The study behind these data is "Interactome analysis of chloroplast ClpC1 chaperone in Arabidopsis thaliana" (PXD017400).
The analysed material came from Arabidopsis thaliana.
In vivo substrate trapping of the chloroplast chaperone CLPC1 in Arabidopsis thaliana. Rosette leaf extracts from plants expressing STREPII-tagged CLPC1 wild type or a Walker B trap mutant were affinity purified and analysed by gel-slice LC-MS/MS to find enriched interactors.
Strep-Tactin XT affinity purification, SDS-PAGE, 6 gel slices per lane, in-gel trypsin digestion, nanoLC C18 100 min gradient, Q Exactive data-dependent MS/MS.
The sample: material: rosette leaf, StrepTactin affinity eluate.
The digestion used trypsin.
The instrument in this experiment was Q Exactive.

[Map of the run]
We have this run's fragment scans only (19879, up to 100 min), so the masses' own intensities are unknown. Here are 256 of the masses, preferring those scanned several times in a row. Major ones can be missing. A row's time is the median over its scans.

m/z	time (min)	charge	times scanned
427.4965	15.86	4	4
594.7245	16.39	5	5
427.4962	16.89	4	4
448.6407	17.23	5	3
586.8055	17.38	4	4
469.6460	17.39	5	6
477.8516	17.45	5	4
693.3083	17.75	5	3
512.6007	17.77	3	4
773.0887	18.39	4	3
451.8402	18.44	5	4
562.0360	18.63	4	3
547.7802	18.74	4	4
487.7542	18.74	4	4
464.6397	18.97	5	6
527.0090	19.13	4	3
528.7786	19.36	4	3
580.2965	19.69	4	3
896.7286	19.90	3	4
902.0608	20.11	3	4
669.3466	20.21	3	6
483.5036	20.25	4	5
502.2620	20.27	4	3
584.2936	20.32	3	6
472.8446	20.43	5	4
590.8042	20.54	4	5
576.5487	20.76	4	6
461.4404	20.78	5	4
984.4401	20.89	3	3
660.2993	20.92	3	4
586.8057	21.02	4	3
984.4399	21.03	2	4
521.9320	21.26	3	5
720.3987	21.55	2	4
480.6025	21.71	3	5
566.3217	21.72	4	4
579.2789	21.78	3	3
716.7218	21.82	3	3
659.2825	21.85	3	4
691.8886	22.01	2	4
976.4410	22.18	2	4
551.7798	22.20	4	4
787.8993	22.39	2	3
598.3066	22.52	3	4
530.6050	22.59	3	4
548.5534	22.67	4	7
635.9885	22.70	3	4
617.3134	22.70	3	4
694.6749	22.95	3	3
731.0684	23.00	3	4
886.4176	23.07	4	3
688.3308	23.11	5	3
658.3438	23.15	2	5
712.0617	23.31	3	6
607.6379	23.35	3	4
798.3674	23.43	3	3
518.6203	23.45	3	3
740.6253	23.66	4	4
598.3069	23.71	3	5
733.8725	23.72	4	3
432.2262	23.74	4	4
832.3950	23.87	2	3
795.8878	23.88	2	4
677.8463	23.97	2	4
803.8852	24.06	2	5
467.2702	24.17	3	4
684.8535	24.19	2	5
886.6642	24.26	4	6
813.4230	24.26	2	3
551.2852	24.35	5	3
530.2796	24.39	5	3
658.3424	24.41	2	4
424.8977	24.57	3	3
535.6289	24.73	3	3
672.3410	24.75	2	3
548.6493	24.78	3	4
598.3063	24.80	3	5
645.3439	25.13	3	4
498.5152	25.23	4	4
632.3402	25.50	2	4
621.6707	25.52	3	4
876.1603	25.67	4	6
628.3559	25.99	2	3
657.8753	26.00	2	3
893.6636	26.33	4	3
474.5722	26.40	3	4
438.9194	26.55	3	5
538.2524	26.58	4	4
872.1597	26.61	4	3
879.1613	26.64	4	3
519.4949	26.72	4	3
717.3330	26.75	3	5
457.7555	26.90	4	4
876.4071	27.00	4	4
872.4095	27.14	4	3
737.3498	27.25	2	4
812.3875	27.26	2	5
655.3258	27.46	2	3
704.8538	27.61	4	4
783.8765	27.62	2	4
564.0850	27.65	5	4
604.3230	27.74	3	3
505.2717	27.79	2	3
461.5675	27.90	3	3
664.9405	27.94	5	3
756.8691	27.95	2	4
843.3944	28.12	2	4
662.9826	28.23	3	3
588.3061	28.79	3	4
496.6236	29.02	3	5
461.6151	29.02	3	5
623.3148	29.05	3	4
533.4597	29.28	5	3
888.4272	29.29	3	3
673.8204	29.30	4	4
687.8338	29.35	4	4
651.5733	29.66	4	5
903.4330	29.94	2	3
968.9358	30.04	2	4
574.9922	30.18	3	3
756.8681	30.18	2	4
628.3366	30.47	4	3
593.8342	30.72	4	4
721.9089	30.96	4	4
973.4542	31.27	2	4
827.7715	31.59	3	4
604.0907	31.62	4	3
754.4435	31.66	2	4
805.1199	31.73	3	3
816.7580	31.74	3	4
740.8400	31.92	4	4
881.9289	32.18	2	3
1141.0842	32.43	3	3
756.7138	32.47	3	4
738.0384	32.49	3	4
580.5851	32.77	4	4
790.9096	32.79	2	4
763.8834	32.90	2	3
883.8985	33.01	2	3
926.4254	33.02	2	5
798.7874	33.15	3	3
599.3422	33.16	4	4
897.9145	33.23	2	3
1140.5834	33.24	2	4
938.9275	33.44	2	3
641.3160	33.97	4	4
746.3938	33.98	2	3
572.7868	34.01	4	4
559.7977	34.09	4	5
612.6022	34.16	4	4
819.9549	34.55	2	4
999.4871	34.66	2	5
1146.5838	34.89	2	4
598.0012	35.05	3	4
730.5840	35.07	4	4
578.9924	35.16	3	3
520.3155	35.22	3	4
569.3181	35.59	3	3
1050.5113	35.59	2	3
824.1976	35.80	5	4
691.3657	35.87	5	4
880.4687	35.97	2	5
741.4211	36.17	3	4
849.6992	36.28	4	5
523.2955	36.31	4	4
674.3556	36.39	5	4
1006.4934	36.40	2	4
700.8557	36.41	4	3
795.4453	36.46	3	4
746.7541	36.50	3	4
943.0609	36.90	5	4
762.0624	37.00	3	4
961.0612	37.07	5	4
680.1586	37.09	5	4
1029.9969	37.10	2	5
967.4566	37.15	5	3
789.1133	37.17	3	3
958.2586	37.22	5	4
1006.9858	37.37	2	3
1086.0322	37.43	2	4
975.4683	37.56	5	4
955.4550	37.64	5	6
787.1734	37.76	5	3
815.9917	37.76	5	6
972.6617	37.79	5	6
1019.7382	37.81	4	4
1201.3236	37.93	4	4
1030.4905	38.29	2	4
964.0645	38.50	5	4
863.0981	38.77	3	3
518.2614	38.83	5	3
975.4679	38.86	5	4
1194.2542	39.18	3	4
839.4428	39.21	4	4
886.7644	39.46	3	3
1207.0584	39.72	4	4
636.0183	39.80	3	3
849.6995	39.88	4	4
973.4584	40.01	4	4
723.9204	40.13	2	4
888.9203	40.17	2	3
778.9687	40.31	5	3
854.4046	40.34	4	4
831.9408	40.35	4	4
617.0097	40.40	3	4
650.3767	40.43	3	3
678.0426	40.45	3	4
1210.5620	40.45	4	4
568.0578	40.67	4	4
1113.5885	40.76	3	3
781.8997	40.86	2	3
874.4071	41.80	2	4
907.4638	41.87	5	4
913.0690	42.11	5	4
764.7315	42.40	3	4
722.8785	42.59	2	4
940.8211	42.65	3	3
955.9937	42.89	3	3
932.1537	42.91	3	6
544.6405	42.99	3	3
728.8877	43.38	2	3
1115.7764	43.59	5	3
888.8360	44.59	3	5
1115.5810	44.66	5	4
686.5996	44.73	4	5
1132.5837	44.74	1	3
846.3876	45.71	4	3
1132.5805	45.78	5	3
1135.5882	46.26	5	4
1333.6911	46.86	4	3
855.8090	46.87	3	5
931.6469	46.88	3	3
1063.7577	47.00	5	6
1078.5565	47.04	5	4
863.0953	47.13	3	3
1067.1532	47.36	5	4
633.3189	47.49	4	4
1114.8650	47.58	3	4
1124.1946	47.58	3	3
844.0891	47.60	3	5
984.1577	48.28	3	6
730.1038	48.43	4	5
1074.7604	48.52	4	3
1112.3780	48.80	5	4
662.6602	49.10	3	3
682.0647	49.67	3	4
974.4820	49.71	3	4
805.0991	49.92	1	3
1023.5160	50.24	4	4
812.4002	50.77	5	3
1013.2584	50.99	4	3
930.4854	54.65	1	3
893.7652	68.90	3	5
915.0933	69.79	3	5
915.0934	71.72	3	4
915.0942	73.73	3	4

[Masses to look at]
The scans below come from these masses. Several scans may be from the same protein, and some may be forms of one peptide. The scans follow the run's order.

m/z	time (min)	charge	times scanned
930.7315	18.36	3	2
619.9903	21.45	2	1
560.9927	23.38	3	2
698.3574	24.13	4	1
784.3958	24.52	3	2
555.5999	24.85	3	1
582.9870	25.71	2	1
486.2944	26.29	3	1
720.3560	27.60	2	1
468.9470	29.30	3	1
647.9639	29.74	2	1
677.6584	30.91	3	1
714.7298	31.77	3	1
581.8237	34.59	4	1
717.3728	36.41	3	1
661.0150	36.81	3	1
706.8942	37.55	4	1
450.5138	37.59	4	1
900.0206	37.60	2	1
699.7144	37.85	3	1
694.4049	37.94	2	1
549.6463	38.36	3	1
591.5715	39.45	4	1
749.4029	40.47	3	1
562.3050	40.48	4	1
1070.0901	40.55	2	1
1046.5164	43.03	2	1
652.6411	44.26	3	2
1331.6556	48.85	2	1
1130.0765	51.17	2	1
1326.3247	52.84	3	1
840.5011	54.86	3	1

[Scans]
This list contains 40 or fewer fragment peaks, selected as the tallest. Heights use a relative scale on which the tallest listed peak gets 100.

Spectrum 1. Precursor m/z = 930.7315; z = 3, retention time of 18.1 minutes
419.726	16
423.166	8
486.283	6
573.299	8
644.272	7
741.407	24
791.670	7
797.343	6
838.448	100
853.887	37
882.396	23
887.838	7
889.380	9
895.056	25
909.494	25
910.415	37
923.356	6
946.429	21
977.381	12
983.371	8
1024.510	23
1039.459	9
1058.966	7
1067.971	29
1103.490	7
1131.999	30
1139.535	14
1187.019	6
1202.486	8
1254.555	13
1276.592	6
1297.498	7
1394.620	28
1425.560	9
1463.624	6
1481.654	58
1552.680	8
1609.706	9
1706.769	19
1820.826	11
Proposed peptides: no confident match

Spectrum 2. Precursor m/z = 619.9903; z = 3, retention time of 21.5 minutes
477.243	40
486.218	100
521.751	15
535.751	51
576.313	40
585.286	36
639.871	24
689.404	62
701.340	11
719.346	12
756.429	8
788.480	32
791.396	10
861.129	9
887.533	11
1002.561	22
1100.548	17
Proposed peptides: {"MDK(cam)STVHDVVLVGGSTR": "15%", "(cam)-MDKSTVHDVVLVGGSTR": "15%"}
Source protein: Heat shock 70 kDa protein 1 (HSP70-1, P22953), if the peptide is right
Fragment annotation under the best match: 477.243 = y(5), 486.218 = b(8)²⁺, 535.751 = b(9)²⁺, 576.313 = y(6), 585.286 = b(10)²⁺, 719.346 = b(6), 887.533 = y(9), 1002.561 = y(10)

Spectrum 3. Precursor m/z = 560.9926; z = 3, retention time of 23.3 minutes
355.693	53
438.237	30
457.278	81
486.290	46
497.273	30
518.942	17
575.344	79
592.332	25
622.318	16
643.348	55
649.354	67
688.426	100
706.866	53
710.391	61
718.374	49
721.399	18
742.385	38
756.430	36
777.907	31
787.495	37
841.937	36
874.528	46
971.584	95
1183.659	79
Proposed peptides: {"GSKPKPDPSVLSIVEK": "90%"}
Source protein: Peroxisomal fatty acid beta-oxidation multifunctional protein AIM1 (AIM1, Q9ZPI6)
Fragment annotation: 355.693 = b(7)²⁺, 438.237 = int PKPD, 486.290 = y(9)²⁺, 497.273 = b(10)²⁺, 575.344 = y(5), 592.332 = y(11)²⁺, 622.318 = int PKPDPS, 688.426 = y(6), 710.391 = b(7), 787.495 = y(7), 874.528 = y(8), 971.584 = y(9), 1183.659 = y(11)

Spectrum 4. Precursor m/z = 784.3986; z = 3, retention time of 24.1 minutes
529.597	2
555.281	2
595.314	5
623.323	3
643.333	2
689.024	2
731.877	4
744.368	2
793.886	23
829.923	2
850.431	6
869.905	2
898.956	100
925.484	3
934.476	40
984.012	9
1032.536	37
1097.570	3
Proposed peptides: {"ASEPVAPLPANDRVGYGGPPSGSR": "90%"}
Source protein: DEAD-box ATP-dependent RNA helicase 37 (RH37, Q84W89)
Fragment annotation: 555.281 = b(6), 595.314 = y(12)²⁺, 793.886 = y(16)²⁺, 850.431 = y(17)²⁺, 898.956 = y(18)²⁺, 934.476 = y(19)²⁺, 984.012 = y(20)²⁺, 1032.536 = y(21)²⁺

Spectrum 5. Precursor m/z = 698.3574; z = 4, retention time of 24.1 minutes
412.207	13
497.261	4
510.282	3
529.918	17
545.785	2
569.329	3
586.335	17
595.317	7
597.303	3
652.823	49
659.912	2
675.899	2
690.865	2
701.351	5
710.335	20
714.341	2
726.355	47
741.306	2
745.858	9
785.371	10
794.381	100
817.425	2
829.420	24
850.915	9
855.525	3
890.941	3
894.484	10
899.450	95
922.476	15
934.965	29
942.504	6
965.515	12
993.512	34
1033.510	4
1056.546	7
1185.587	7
Proposed peptides: {"NRPAASEPVAPLPAN(deam)DRVGYGGPPSGSR": "99%"}
Source protein: DEAD-box ATP-dependent RNA helicase 37 (RH37, Q84W89)
Fragment annotation: 412.207 = b(8)²⁺, 497.261 = b(10)²⁺, 510.282 = b(5), 529.918 = y(16)³⁺, 545.785 = b(11)²⁺, 597.303 = b(6), 652.823 = y(13)²⁺, 710.335 = y(14)²⁺, 726.355 = b(7), 745.858 = y(15)²⁺, 785.371 = y(16)-H2O²⁺, 794.381 = y(16)²⁺, 850.915 = y(17)²⁺, 890.941 = y(18)-NH3²⁺, 894.484 = a(9), 899.450 = y(18)²⁺, 922.476 = b(9), 934.965 = y(19)²⁺, 965.515 = a(10), 993.512 = b(10), 1033.510 = y(11)

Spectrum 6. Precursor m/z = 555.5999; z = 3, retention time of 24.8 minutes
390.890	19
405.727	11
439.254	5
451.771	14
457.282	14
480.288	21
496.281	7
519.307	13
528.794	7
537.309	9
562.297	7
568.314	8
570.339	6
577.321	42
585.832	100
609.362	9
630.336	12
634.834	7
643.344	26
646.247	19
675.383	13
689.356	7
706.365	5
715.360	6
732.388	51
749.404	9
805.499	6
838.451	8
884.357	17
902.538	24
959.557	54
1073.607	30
Proposed peptides: not identified

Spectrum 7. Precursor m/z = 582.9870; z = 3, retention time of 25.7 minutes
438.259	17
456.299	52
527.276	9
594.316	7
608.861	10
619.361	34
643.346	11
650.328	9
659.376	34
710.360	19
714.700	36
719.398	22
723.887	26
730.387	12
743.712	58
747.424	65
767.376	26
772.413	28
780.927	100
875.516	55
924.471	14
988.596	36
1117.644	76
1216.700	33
Proposed peptides: {"SVNETVELKQYPALR": "99%"}
Source protein: Phragmoplastin DRP1A (DRP1A, P42697)
Fragment annotation: 438.259 = y(7)²⁺, 456.299 = y(4), 608.861 = y(10)²⁺, 619.361 = y(5), 659.376 = y(11)²⁺, 723.887 = y(12)²⁺, 730.387 = b(13)²⁺, 747.424 = y(6), 772.413 = y(13)-NH3²⁺, 780.927 = y(13)²⁺, 875.516 = y(7), 988.596 = y(8), 1117.644 = y(9), 1216.700 = y(10)

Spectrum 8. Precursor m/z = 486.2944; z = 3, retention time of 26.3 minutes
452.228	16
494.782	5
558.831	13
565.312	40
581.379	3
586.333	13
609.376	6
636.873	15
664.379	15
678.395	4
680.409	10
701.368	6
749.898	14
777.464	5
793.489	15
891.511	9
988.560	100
Proposed peptides: {"ALGVKPNLVIYNR": "99%"}
Source protein: Pentatricopeptide repeat-containing protein At4g16390, chloroplastic (P67, Q8GWE0)
Fragment annotation: 452.228 = y(3), 494.782 = y(8)²⁺, 558.831 = y(9)²⁺, 565.312 = y(4), 636.873 = y(11)²⁺, 664.379 = y(5), 680.409 = b(7), 777.464 = y(6), 793.489 = b(8), 891.511 = y(7), 988.560 = y(8)

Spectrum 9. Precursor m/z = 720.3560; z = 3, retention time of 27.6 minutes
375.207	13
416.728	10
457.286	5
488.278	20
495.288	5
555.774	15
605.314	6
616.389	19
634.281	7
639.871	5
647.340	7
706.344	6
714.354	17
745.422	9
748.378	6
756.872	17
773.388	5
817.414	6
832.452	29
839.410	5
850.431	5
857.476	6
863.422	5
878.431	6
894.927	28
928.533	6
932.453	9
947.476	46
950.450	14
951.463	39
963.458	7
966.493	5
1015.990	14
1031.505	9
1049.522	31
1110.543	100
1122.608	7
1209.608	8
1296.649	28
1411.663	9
Proposed peptides: {"KELFETDSVYDSEKLAER": "99%"}
Source protein: Chaperonin 60 subunit alpha 1, chloroplastic (CPN60A1, P21238)
Fragment annotation: 416.728 = y(7)²⁺, 488.278 = y(4), 555.774 = y(9)²⁺, 605.314 = y(10)²⁺, 616.389 = y(5), 647.340 = b(5), 706.344 = y(12)²⁺, 714.354 = prec-H2O³⁺, 745.422 = y(6), 748.378 = b(6), 756.872 = y(13)²⁺, 832.452 = y(7), 863.422 = b(7), 894.927 = y(15)²⁺, 932.453 = b(8)-H2O, 947.476 = y(8), 950.450 = b(8), 951.463 = y(16)²⁺, 1015.990 = y(17)²⁺, 1031.505 = b(9)-H2O, 1049.522 = b(9), 1110.543 = y(9), 1209.608 = y(10), 1296.649 = y(11), 1411.663 = y(12)

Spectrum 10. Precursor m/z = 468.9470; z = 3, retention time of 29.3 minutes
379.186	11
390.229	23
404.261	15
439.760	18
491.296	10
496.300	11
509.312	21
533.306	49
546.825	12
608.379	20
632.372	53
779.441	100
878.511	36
Proposed peptides: {"QALTLVFVETKR": "99%"}
Source protein: DEAD-box ATP-dependent RNA helicase 37 (RH37, Q84W89)
Fragment annotation: 390.229 = y(6)²⁺, 404.261 = y(3), 439.760 = y(7)²⁺, 496.300 = y(8)²⁺, 509.312 = b(5)-H2O, 533.306 = y(4), 546.825 = y(9)²⁺, 608.379 = b(6)-H2O, 632.372 = y(5), 779.441 = y(6), 878.511 = y(7)

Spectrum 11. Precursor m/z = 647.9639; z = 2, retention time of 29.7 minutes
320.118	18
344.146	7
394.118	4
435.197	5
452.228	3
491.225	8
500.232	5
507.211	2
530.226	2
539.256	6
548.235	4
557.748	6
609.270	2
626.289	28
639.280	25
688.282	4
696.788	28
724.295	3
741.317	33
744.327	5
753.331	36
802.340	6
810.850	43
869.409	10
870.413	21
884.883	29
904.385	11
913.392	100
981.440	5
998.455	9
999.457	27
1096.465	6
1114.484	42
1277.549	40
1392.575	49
Proposed peptides: no reliable match

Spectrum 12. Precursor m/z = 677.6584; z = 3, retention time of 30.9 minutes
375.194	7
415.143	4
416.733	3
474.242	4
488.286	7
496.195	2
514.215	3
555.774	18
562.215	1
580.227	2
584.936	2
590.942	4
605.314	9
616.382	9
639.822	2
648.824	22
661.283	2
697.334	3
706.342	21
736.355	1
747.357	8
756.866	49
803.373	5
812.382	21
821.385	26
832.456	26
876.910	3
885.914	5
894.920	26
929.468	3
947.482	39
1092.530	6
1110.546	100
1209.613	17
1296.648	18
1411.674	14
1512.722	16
Compared with scan 9, this peptide measures about 128.09 Da lighter. Shared peaks include scan 9's y(9)²⁺, y(10), y(10)²⁺, y(11), y(12), y(12)²⁺, y(13)²⁺ and y(15)²⁺.
Proposed peptides: {"ELFETDSVYDSEKLAER": "99%"}
Source protein: Chaperonin 60 subunit alpha 1, chloroplastic (CPN60A1, P21238)
Fragment annotation: 416.733 = y(7)²⁺, 474.242 = y(8)²⁺, 488.286 = y(4), 555.774 = y(9)²⁺, 605.314 = y(10)²⁺, 616.382 = y(5), 639.822 = y(11)-H2O²⁺, 648.824 = y(11)²⁺, 697.334 = y(12)-H2O²⁺, 706.342 = y(12)²⁺, 756.866 = y(13)²⁺, 812.382 = y(14)-H2O²⁺, 821.385 = y(14)²⁺, 832.456 = y(7), 885.914 = y(15)-H2O²⁺, 894.920 = y(15)²⁺, 929.468 = y(8)-H2O, 947.482 = y(8), 1092.530 = y(9)-H2O, 1110.546 = y(9), 1209.613 = y(10), 1296.648 = y(11), 1411.674 = y(12), 1512.722 = y(13)

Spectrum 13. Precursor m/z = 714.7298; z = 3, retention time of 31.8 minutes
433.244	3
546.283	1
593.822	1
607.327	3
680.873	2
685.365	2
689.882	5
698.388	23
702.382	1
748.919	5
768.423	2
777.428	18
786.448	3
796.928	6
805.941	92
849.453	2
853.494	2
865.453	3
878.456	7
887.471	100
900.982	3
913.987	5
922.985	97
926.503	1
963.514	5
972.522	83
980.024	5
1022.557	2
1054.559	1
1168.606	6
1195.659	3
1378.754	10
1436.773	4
Proposed peptides: {"VVVAYGGTPINQQLRELER": "99%"}
Source protein: DEAD-box ATP-dependent RNA helicase 37 (RH37, Q84W89)
Fragment annotation: 433.244 = int VVAY, 546.283 = y(4), 685.365 = y(5)-NH3, 689.882 = y(11)-NH3²⁺, 698.388 = y(11)²⁺, 702.382 = y(5), 748.919 = y(12)²⁺, 768.423 = y(13)-H2O²⁺, 777.428 = y(13)²⁺, 796.928 = y(14)-H2O²⁺, 805.941 = y(14)²⁺, 878.456 = y(15)-H2O²⁺, 887.471 = y(15)²⁺, 913.987 = y(16)-H2O²⁺, 922.985 = y(16)²⁺, 926.503 = y(7)-NH3, 963.514 = y(17)-H2O²⁺, 972.522 = y(17)²⁺, 1054.559 = b(11)-NH3, 1168.606 = y(9)-NH3, 1378.754 = y(11)-NH3

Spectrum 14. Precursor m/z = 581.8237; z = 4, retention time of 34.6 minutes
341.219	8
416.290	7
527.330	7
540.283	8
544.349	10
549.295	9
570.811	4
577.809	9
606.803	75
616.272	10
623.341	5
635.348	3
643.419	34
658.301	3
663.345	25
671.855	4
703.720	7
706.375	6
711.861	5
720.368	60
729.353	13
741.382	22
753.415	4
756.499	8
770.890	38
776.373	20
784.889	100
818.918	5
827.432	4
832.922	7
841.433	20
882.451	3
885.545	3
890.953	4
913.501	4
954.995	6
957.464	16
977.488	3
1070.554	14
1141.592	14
Proposed peptides: {"AREVLQREDDLNEIVQLVGK": "90%"}
Source protein: V-type proton ATPase catalytic subunit A (VHA-A, O23654)
Fragment annotation: 341.219 = int VLQ, 416.290 = y(4), 540.283 = b(9)-H2O²⁺, 544.349 = y(5), 549.295 = b(9)²⁺, 606.803 = b(10)²⁺, 643.419 = y(6), 663.345 = b(11)²⁺, 711.861 = b(12)-NH3²⁺, 720.368 = b(12)²⁺, 756.499 = y(7), 776.373 = b(13)-NH3²⁺, 784.889 = b(13)²⁺, 832.922 = b(14)-NH3²⁺, 841.433 = b(14)²⁺, 882.451 = b(15)-NH3²⁺, 885.545 = y(8), 890.953 = b(15)²⁺, 954.995 = b(16)²⁺

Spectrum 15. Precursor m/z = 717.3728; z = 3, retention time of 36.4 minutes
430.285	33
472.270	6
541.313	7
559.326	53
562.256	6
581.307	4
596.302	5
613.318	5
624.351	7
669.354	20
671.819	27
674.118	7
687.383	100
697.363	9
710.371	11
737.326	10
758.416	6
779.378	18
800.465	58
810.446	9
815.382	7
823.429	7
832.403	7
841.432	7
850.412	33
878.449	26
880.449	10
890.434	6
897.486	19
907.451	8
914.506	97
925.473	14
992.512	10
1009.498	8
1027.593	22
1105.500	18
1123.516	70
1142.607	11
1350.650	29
Proposed peptides: {"MKENSFLGTDINLQELAAR": "99%"}
Source protein: Vesicle-fusing ATPase (NSF, Q9M0Y8)
Fragment annotation: 430.285 = y(4), 541.313 = y(5)-H2O, 559.326 = y(5), 562.256 = b(10)²⁺, 687.383 = y(6), 737.326 = b(6), 800.465 = y(7), 832.403 = b(7)-H2O, 850.412 = b(7), 897.486 = y(8)-NH3, 907.451 = b(8), 914.506 = y(8), 1027.593 = y(9), 1105.500 = b(10)-H2O, 1123.516 = b(10), 1142.607 = y(10), 1350.650 = b(12)

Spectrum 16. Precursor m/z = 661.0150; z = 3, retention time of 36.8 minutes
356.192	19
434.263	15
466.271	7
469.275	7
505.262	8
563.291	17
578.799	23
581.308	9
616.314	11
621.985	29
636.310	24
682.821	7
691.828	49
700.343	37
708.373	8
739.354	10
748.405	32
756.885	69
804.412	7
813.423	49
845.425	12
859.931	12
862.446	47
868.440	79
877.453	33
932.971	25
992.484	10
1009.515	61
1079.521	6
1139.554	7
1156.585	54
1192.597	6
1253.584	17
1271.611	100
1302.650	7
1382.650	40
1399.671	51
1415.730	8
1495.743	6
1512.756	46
Proposed peptides: {"VQQLLQDFFNGKE(me)LC(cam)K": "75%", "VQQLLQDFFNGKELC(cam)K(me)": "5%", "VQQLLQDFFNGK(me)ELC(cam)K": "5%"}
Source protein: Heat shock 70 kDa protein 1 (HSP70-1, P22953) (or a close relative)
Fragment annotation under the best match: 356.192 = b(3), 469.275 = b(4), 505.262 = y(8)²⁺, 563.291 = y(4), 578.799 = y(9)²⁺, 636.310 = y(10)²⁺, 691.828 = y(11)-NH3²⁺, 700.343 = y(11)²⁺, 748.405 = y(6), 756.885 = y(12)²⁺, 804.412 = y(13)-H2O²⁺, 813.423 = y(13)²⁺, 845.425 = y(7)-NH3, 862.446 = y(7), 868.440 = y(14)-H2O²⁺, 877.453 = y(14)²⁺, 932.971 = y(15)-NH3²⁺, 992.484 = y(8)-NH3, 1009.515 = y(8), 1139.554 = y(9)-NH3, 1156.585 = y(9), 1271.611 = y(10), 1382.650 = y(11)-NH3, 1399.671 = y(11), 1512.756 = y(12)

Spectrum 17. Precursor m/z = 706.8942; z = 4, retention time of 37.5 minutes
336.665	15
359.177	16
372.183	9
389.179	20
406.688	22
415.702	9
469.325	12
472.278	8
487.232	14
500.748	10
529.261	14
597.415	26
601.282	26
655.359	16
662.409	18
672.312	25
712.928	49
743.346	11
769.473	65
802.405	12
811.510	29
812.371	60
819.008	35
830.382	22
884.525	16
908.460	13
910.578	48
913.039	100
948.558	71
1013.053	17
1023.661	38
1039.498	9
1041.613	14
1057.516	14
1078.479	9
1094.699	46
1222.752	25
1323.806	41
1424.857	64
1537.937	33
Proposed peptides: {"C(pam)ALQNAASVAGMVLTTQAIVVDKPKPK": "70%"}
Source protein: Chaperonin 60 subunit alpha 1, chloroplastic (CPN60A1, P21238), if the peptide is right
Fragment annotation: 359.177 = b(3), 487.232 = b(4), 597.415 = y(5), 601.282 = b(5), 662.409 = y(12)²⁺, 672.312 = b(6), 712.928 = y(13)²⁺, 743.346 = b(7), 769.473 = y(14)²⁺, 811.510 = y(7), 812.371 = b(8)-H2O, 819.008 = y(15)²⁺, 830.382 = b(8), 884.525 = y(16)²⁺, 910.578 = y(8), 913.039 = y(17)²⁺, 948.558 = y(18)²⁺, 1023.661 = y(9), 1039.498 = b(11)-H2O, 1041.613 = y(20)²⁺, 1057.516 = b(11), 1094.699 = y(10), 1222.752 = y(11), 1323.806 = y(12), 1424.857 = y(13), 1537.937 = y(14)

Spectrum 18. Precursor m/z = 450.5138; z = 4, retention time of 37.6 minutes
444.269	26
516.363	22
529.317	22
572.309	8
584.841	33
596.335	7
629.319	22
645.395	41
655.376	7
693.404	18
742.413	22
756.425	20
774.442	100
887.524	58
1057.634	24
Proposed peptides: {"GIDKTVQGLIEELQKK": "90%"}
Source protein: Chaperonin 60 subunit alpha 1, chloroplastic (CPN60A1, P21238)
Fragment annotation: 444.269 = y(7)²⁺, 529.317 = y(9)²⁺, 584.841 = y(10)-NH3²⁺, 596.335 = b(6)-H2O, 645.395 = y(5), 693.404 = y(12)²⁺, 742.413 = b(7), 756.425 = y(6)-H2O, 774.442 = y(6), 887.524 = y(7), 1057.634 = y(9)

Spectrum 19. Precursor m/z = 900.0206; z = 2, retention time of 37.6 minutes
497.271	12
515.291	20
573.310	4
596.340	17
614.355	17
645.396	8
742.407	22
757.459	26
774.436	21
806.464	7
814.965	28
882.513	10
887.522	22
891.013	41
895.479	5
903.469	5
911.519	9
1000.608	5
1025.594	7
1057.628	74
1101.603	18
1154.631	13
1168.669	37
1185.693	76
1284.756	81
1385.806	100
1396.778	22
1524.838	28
The same neutral mass as scan 18, in a different charge state and at about the same time. The peaks in common include that scan's b(7), y(5), y(6), y(7) and y(9).
Proposed peptides: {"GIDKTVQGLIEELQKK": "99%"}
Source protein: Chaperonin 60 subunit alpha 1, chloroplastic (CPN60A1, P21238)
Fragment annotation: 497.271 = b(5)-H2O, 515.291 = b(5), 596.340 = b(6)-H2O, 614.355 = b(6), 645.396 = y(5), 742.407 = b(7), 757.459 = y(13)²⁺, 774.436 = y(6), 806.464 = y(14)-NH3²⁺, 814.965 = y(14)²⁺, 887.522 = y(7), 891.013 = prec-H2O²⁺, 895.479 = b(9)-NH3, 1000.608 = y(8), 1025.594 = b(10), 1057.628 = y(9), 1154.631 = b(11), 1168.669 = y(10)-NH3, 1185.693 = y(10), 1284.756 = y(11), 1385.806 = y(12), 1396.778 = b(13), 1524.838 = b(14)

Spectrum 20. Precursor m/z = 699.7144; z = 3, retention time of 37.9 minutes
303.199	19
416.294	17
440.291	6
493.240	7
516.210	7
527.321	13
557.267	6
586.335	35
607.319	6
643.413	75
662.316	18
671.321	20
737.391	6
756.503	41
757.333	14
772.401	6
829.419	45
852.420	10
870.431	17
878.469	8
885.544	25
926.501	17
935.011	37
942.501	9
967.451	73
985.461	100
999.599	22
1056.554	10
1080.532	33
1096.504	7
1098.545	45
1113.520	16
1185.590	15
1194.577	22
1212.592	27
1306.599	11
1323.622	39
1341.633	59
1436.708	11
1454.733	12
Against scan 14, this peptide measures about 227.14 Da lighter. Shared peaks include that scan's y(4), y(6), y(7) and y(8). Moved by the same mass, divided by the ion's charge: that scan's b(10)²⁺ to 493.240 (b(8)²⁺ here), b(13)²⁺ to 671.321 (b(11)²⁺ here).
Proposed peptides: {"EVLQREDDLNEIVQLVGK": "99%"}
Source protein: V-type proton ATPase catalytic subunit A (VHA-A, O23654)
Fragment annotation: 303.199 = y(3), 416.294 = y(4), 440.291 = int VQLV, 493.240 = b(8)²⁺, 516.210 = int REDD, 527.321 = y(5)-NH3, 643.413 = y(6), 662.316 = b(11)-H2O²⁺, 671.321 = b(11)²⁺, 737.391 = b(6)-H2O, 756.503 = y(7), 852.420 = b(7)-H2O, 870.431 = b(7), 878.469 = y(15)²⁺, 885.544 = y(8), 926.501 = y(16)-NH3²⁺, 935.011 = y(16)²⁺, 967.451 = b(8)-H2O, 985.461 = b(8), 999.599 = y(9), 1080.532 = b(9)-H2O, 1098.545 = b(9), 1194.577 = b(10)-H2O, 1212.592 = b(10), 1323.622 = b(11)-H2O, 1341.633 = b(11), 1436.708 = b(12)-H2O, 1454.733 = b(12)

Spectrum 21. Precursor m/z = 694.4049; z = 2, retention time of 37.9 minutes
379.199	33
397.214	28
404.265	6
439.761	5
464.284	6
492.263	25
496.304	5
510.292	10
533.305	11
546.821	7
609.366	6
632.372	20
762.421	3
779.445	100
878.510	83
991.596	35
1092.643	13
Compared with scan 10, this peptide measures about 17.02 Da lighter. The peaks in common include scan 10's y(3), y(4), y(5), y(6), y(7), y(7)²⁺, y(8)²⁺ and y(9)²⁺.
Proposed peptides: {"(pyro)-QALTLVFVETKR": "99%"}
Source protein: DEAD-box ATP-dependent RNA helicase 37 (RH37, Q84W89)
Fragment annotation: 379.199 = b(4)-H2O, 397.214 = b(4), 404.265 = y(3), 439.761 = y(7)²⁺, 496.304 = y(8)²⁺, 510.292 = b(5), 533.305 = y(4), 546.821 = y(9)²⁺, 609.366 = b(6), 632.372 = y(5), 762.421 = y(6)-NH3, 779.445 = y(6), 878.510 = y(7), 991.596 = y(8), 1092.643 = y(9)

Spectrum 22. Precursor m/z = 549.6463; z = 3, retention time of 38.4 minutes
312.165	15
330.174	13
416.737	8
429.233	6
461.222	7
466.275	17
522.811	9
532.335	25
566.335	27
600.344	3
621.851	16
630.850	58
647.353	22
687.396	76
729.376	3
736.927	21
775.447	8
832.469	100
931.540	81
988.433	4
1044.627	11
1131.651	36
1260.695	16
Proposed peptides: {"SSVLESIVGKDFLPR": "99%"}
Source protein: Phragmoplastin DRP1A (DRP1A, P42697)
Fragment annotation: 416.737 = y(7)²⁺, 429.233 = int SVLE, 466.275 = y(8)²⁺, 522.811 = y(9)²⁺, 566.335 = y(10)²⁺, 621.851 = y(11)-H2O²⁺, 630.850 = y(11)²⁺, 647.353 = y(5), 687.396 = y(12)²⁺, 736.927 = y(13)²⁺, 775.447 = y(6), 832.469 = y(7), 931.540 = y(8), 1044.627 = y(9), 1131.651 = y(10), 1260.695 = y(11)

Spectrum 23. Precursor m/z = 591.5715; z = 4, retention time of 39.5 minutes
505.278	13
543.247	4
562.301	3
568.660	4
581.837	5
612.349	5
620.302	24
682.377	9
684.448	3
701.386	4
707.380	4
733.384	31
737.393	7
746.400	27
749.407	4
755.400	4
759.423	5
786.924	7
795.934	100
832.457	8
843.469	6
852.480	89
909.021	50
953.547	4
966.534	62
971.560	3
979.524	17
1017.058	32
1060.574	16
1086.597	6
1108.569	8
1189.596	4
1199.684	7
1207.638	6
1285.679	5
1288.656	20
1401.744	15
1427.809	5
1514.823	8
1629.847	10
Proposed peptides: {"VGSSTDLIVQRVEFVLDSDKR": "99%"}
Source protein: DEAD-box ATP-dependent RNA helicase 37 (RH37, Q84W89)
Fragment annotation: 505.278 = y(4), 568.660 = y(14)³⁺, 620.302 = y(5), 682.377 = y(11)²⁺, 707.380 = y(18)³⁺, 733.384 = y(6), 737.393 = y(12)-H2O²⁺, 746.400 = y(12)²⁺, 755.400 = y(20)³⁺, 786.924 = y(13)-H2O²⁺, 795.934 = y(13)²⁺, 832.457 = y(7), 843.469 = y(14)-H2O²⁺, 852.480 = y(14)²⁺, 909.021 = y(15)²⁺, 966.534 = y(16)²⁺, 979.524 = y(8), 1017.058 = y(17)²⁺, 1060.574 = y(18)²⁺, 1108.569 = y(9), 1207.638 = y(10)

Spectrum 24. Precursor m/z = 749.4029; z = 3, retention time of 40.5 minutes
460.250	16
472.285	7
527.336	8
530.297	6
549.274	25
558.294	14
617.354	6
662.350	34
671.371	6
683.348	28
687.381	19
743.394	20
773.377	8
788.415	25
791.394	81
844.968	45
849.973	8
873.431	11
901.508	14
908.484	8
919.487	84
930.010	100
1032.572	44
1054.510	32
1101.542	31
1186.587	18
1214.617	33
Proposed peptides: {"GSDKGILSDVELLKEITDASR": "99%"}
Source protein: Magnesium-chelatase subunit ChlH, chloroplastic (CHLH, Q9FNB0)
Fragment annotation: 460.250 = y(8)²⁺, 530.297 = a(6), 549.274 = y(5), 558.294 = b(6), 662.350 = y(6), 671.371 = b(7), 687.381 = y(12)²⁺, 743.394 = prec-H2O³⁺, 773.377 = y(7)-H2O, 788.415 = y(14)²⁺, 791.394 = y(7), 844.968 = y(15)²⁺, 873.431 = b(9), 901.508 = y(16)²⁺, 919.487 = y(8), 930.010 = y(17)²⁺, 1032.572 = y(9), 1101.542 = b(11), 1214.617 = b(12)

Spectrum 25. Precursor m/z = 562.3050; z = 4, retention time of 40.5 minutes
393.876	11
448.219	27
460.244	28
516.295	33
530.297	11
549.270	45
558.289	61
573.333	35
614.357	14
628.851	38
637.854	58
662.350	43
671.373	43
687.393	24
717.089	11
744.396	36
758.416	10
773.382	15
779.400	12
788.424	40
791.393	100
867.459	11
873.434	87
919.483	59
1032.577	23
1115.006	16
The same neutral mass as scan 24, at another charge and at about the same time. Shared peaks include scan 24's y(5), y(6), y(7), y(8), y(8)²⁺, y(9), y(12)²⁺ and y(14)²⁺.
Proposed peptides: {"GSDKGILSDVELLKEITDASR": "99%"}
Source protein: Magnesium-chelatase subunit ChlH, chloroplastic (CHLH, Q9FNB0)
Fragment annotation: 448.219 = y(4), 460.244 = y(8)²⁺, 530.297 = a(6), 549.270 = y(5), 558.289 = b(6), 573.333 = y(10)²⁺, 628.851 = y(11)-H2O²⁺, 637.854 = y(11)²⁺, 662.350 = y(6), 671.373 = b(7), 687.393 = y(12)²⁺, 758.416 = b(8), 773.382 = y(7)-H2O, 779.400 = y(14)-H2O²⁺, 788.424 = y(14)²⁺, 791.393 = y(7), 873.434 = b(9), 919.483 = y(8), 1032.577 = y(9)

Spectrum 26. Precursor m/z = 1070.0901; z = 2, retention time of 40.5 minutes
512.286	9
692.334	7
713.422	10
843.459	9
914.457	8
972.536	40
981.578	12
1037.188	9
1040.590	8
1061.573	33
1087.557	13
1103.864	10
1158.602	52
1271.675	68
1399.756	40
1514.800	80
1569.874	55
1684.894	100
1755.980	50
Proposed peptides: {"AALQAGIDKLADC(cam)VGLTLGPR": "90%"}
Source protein: Chaperonin 60 subunit alpha 1, chloroplastic (CPN60A1, P21238)
Fragment annotation: 512.286 = b(6), 713.422 = y(7), 972.536 = y(9), 981.578 = b(10), 1061.573 = prec-NH3²⁺, 1087.557 = y(10), 1158.602 = y(11), 1271.675 = y(12), 1399.756 = y(13), 1514.800 = y(14), 1684.894 = y(16)

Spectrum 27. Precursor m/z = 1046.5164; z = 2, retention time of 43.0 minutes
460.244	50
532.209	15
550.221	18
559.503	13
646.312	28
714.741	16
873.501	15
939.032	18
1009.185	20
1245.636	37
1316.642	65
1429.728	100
Proposed peptides: {"FGEDTIIANLDTGVWPESK": "90%"}
Source protein: Subtilisin-like protease SBT5.3 (AIR3, Q9ZSP5)
Fragment annotation: 460.244 = y(4), 532.209 = b(5)-H2O, 550.221 = b(5), 646.312 = y(5), 1245.636 = y(11), 1316.642 = y(12), 1429.728 = y(13)

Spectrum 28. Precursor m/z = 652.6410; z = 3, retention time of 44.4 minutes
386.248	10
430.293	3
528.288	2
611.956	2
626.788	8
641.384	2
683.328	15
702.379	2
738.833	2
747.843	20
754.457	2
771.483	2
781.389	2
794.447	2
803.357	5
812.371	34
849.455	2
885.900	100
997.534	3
Proposed peptides: {"GKFC(cam)WDRQPDWSAFR": "50%"}
Source protein: Purple acid phosphatase (AT9943_LOCUS15499, A0A7G2EX23), if the peptide is right
Fragment annotation: 738.833 = b(11)²⁺, 803.357 = y(12)-H2O²⁺, 812.371 = y(12)²⁺, 885.900 = y(13)²⁺

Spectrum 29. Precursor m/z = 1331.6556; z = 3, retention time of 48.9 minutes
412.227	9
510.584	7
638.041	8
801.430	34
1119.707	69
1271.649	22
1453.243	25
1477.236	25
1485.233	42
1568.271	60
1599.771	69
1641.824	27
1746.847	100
Proposed peptides: {"SGLATAFFNDGNTSLARPLAELM(ox)QEANQEVPEWLTR": "60%"}
Source protein: DEAD-box ATP-dependent RNA helicase 37 (RH37, Q84W89), if the peptide is right
Fragment annotation: 412.227 = b(5)-H2O, 801.430 = y(6), 1271.649 = y(10), 1453.243 = y(26)-CH4SO²⁺, 1485.233 = y(26)²⁺, 1599.771 = y(13), 1746.847 = y(30)²⁺

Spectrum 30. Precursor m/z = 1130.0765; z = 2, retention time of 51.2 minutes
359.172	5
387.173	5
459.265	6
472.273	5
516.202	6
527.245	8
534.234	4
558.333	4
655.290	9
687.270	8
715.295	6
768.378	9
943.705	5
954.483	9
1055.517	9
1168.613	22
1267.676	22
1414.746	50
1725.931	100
Proposed peptides: {"EAGFEPTLFVLTSVIQC(cam)YGK": "90%"}
Source protein: Pentatricopeptide repeat-containing protein At4g16390, chloroplastic (P67, Q8GWE0)
Fragment annotation: 387.173 = b(4)-H2O, 459.265 = int PTLF, 558.333 = int PTLFV, 655.290 = y(5), 768.378 = y(6), 954.483 = y(8), 1055.517 = y(9), 1168.613 = y(10), 1267.676 = y(11), 1414.746 = y(12), 1725.931 = y(15)

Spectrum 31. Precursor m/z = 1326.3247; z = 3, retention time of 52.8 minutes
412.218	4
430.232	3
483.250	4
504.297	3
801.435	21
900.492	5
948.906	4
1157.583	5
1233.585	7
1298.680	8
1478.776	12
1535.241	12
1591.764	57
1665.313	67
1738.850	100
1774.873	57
Proposed peptides: {"SGLATAFFNDGNTSLARPLAELMQEANQEVPEWLTR": "60%"}
Source protein: DEAD-box ATP-dependent RNA helicase 37 (RH37, Q84W89), if the peptide is right
Fragment annotation: 412.218 = b(5)-H2O, 430.232 = b(5), 483.250 = b(6)-H2O, 801.435 = y(6), 900.492 = y(7), 1157.583 = y(9), 1591.764 = y(28)²⁺, 1665.313 = y(29)²⁺, 1738.850 = y(30)²⁺

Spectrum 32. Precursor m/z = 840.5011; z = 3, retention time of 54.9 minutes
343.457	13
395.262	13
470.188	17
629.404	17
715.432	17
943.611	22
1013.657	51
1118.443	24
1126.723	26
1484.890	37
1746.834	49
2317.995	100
Proposed peptides: {"APLLIIAEDVTGEALATLVVNKLR": "60%"}
Source protein: Chaperonin 60 subunit alpha 1, chloroplastic (CPN60A1, P21238), if the peptide is right
Fragment annotation: 395.262 = b(4), 629.404 = y(5), 1126.723 = y(10), 1484.890 = y(14)

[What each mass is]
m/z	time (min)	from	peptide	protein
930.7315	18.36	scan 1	unlabelled	-
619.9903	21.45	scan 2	MDK(cam)STVHDVVLVGGSTR (only a guess)	HSP70-1, if the peptide is right
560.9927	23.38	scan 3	GSKPKPDPSVLSIVEK	AIM1
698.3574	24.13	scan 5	NRPAASEPVAPLPAN(deam)DRVGYGGPPSGSR	RH37
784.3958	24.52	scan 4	ASEPVAPLPANDRVGYGGPPSGSR	RH37
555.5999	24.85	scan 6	unlabelled	-
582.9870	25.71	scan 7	SVNETVELKQYPALR	DRP1A
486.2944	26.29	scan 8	ALGVKPNLVIYNR	P67
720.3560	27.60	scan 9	KELFETDSVYDSEKLAER	CPN60A1
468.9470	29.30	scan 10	QALTLVFVETKR	RH37
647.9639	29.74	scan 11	unlabelled	-
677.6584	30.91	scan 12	ELFETDSVYDSEKLAER	CPN60A1
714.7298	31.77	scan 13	VVVAYGGTPINQQLRELER	RH37
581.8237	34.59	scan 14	AREVLQREDDLNEIVQLVGK	VHA-A
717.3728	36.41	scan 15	MKENSFLGTDINLQELAAR	NSF
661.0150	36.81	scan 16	VQQLLQDFFNGKE(me)LC(cam)K (site uncertain)	HSP70-1 (or a close relative)
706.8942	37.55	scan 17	C(pam)ALQNAASVAGMVLTTQAIVVDKPKPK (uncertain)	CPN60A1, if the peptide is right
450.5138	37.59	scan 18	GIDKTVQGLIEELQKK	CPN60A1
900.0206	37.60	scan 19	GIDKTVQGLIEELQKK	CPN60A1
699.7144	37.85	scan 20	EVLQREDDLNEIVQLVGK	VHA-A
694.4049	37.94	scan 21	(pyro)-QALTLVFVETKR	RH37
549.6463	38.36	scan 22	SSVLESIVGKDFLPR	DRP1A
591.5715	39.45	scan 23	VGSSTDLIVQRVEFVLDSDKR	RH37
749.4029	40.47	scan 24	GSDKGILSDVELLKEITDASR	CHLH
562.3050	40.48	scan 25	GSDKGILSDVELLKEITDASR	CHLH
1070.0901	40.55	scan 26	AALQAGIDKLADC(cam)VGLTLGPR	CPN60A1
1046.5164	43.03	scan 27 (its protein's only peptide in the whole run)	FGEDTIIANLDTGVWPESK	AIR3 (rests on one peptide)
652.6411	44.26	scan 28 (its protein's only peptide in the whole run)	GKFC(cam)WDRQPDWSAFR (uncertain)	Purple acid phosphatase (A0A7G2EX23), if the peptide is right (rests on one peptide)
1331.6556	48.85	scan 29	SGLATAFFNDGNTSLARPLAELM(ox)QEANQEVPEWLTR (uncertain)	RH37, if the peptide is right
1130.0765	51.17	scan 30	EAGFEPTLFVLTSVIQC(cam)YGK	P67
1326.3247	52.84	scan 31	SGLATAFFNDGNTSLARPLAELMQEANQEVPEWLTR (uncertain)	RH37, if the peptide is right
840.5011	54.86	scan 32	APLLIIAEDVTGEALATLVVNKLR (uncertain)	CPN60A1, if the peptide is right

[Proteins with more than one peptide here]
- Scans 4, 5, 10, 13, 21 and 23: 5 peptides of DEAD-box ATP-dependent RNA helicase 37 (RH37, Q84W89). These scans cover residues 37-64, 268-286, 379-399 and 418-429 of its 633 residues. Scans 29 and 31 may belong here too.
- Scans 7 and 22: 2 peptides of Phragmoplastin DRP1A (DRP1A, P42697). These scans cover residues 48-62 and 440-454 of its 610 residues.
- Scans 8 and 30: 2 peptides of Pentatricopeptide repeat-containing protein At4g16390, chloroplastic (P67, Q8GWE0). These scans cover residues 308-320 and 449-468 of its 702 residues.
- Scans 9, 12, 18, 19 and 26: 4 peptides of Chaperonin 60 subunit alpha 1, chloroplastic (CPN60A1, P21238). These scans cover residues 59-79, 163-178 and 395-412 of its 586 residues. Scans 17 and 32 may belong here too.
- Scans 14 and 20: 2 peptides of V-type proton ATPase catalytic subunit A (VHA-A, O23654). These scans cover residues 482-501 of its 623 residues.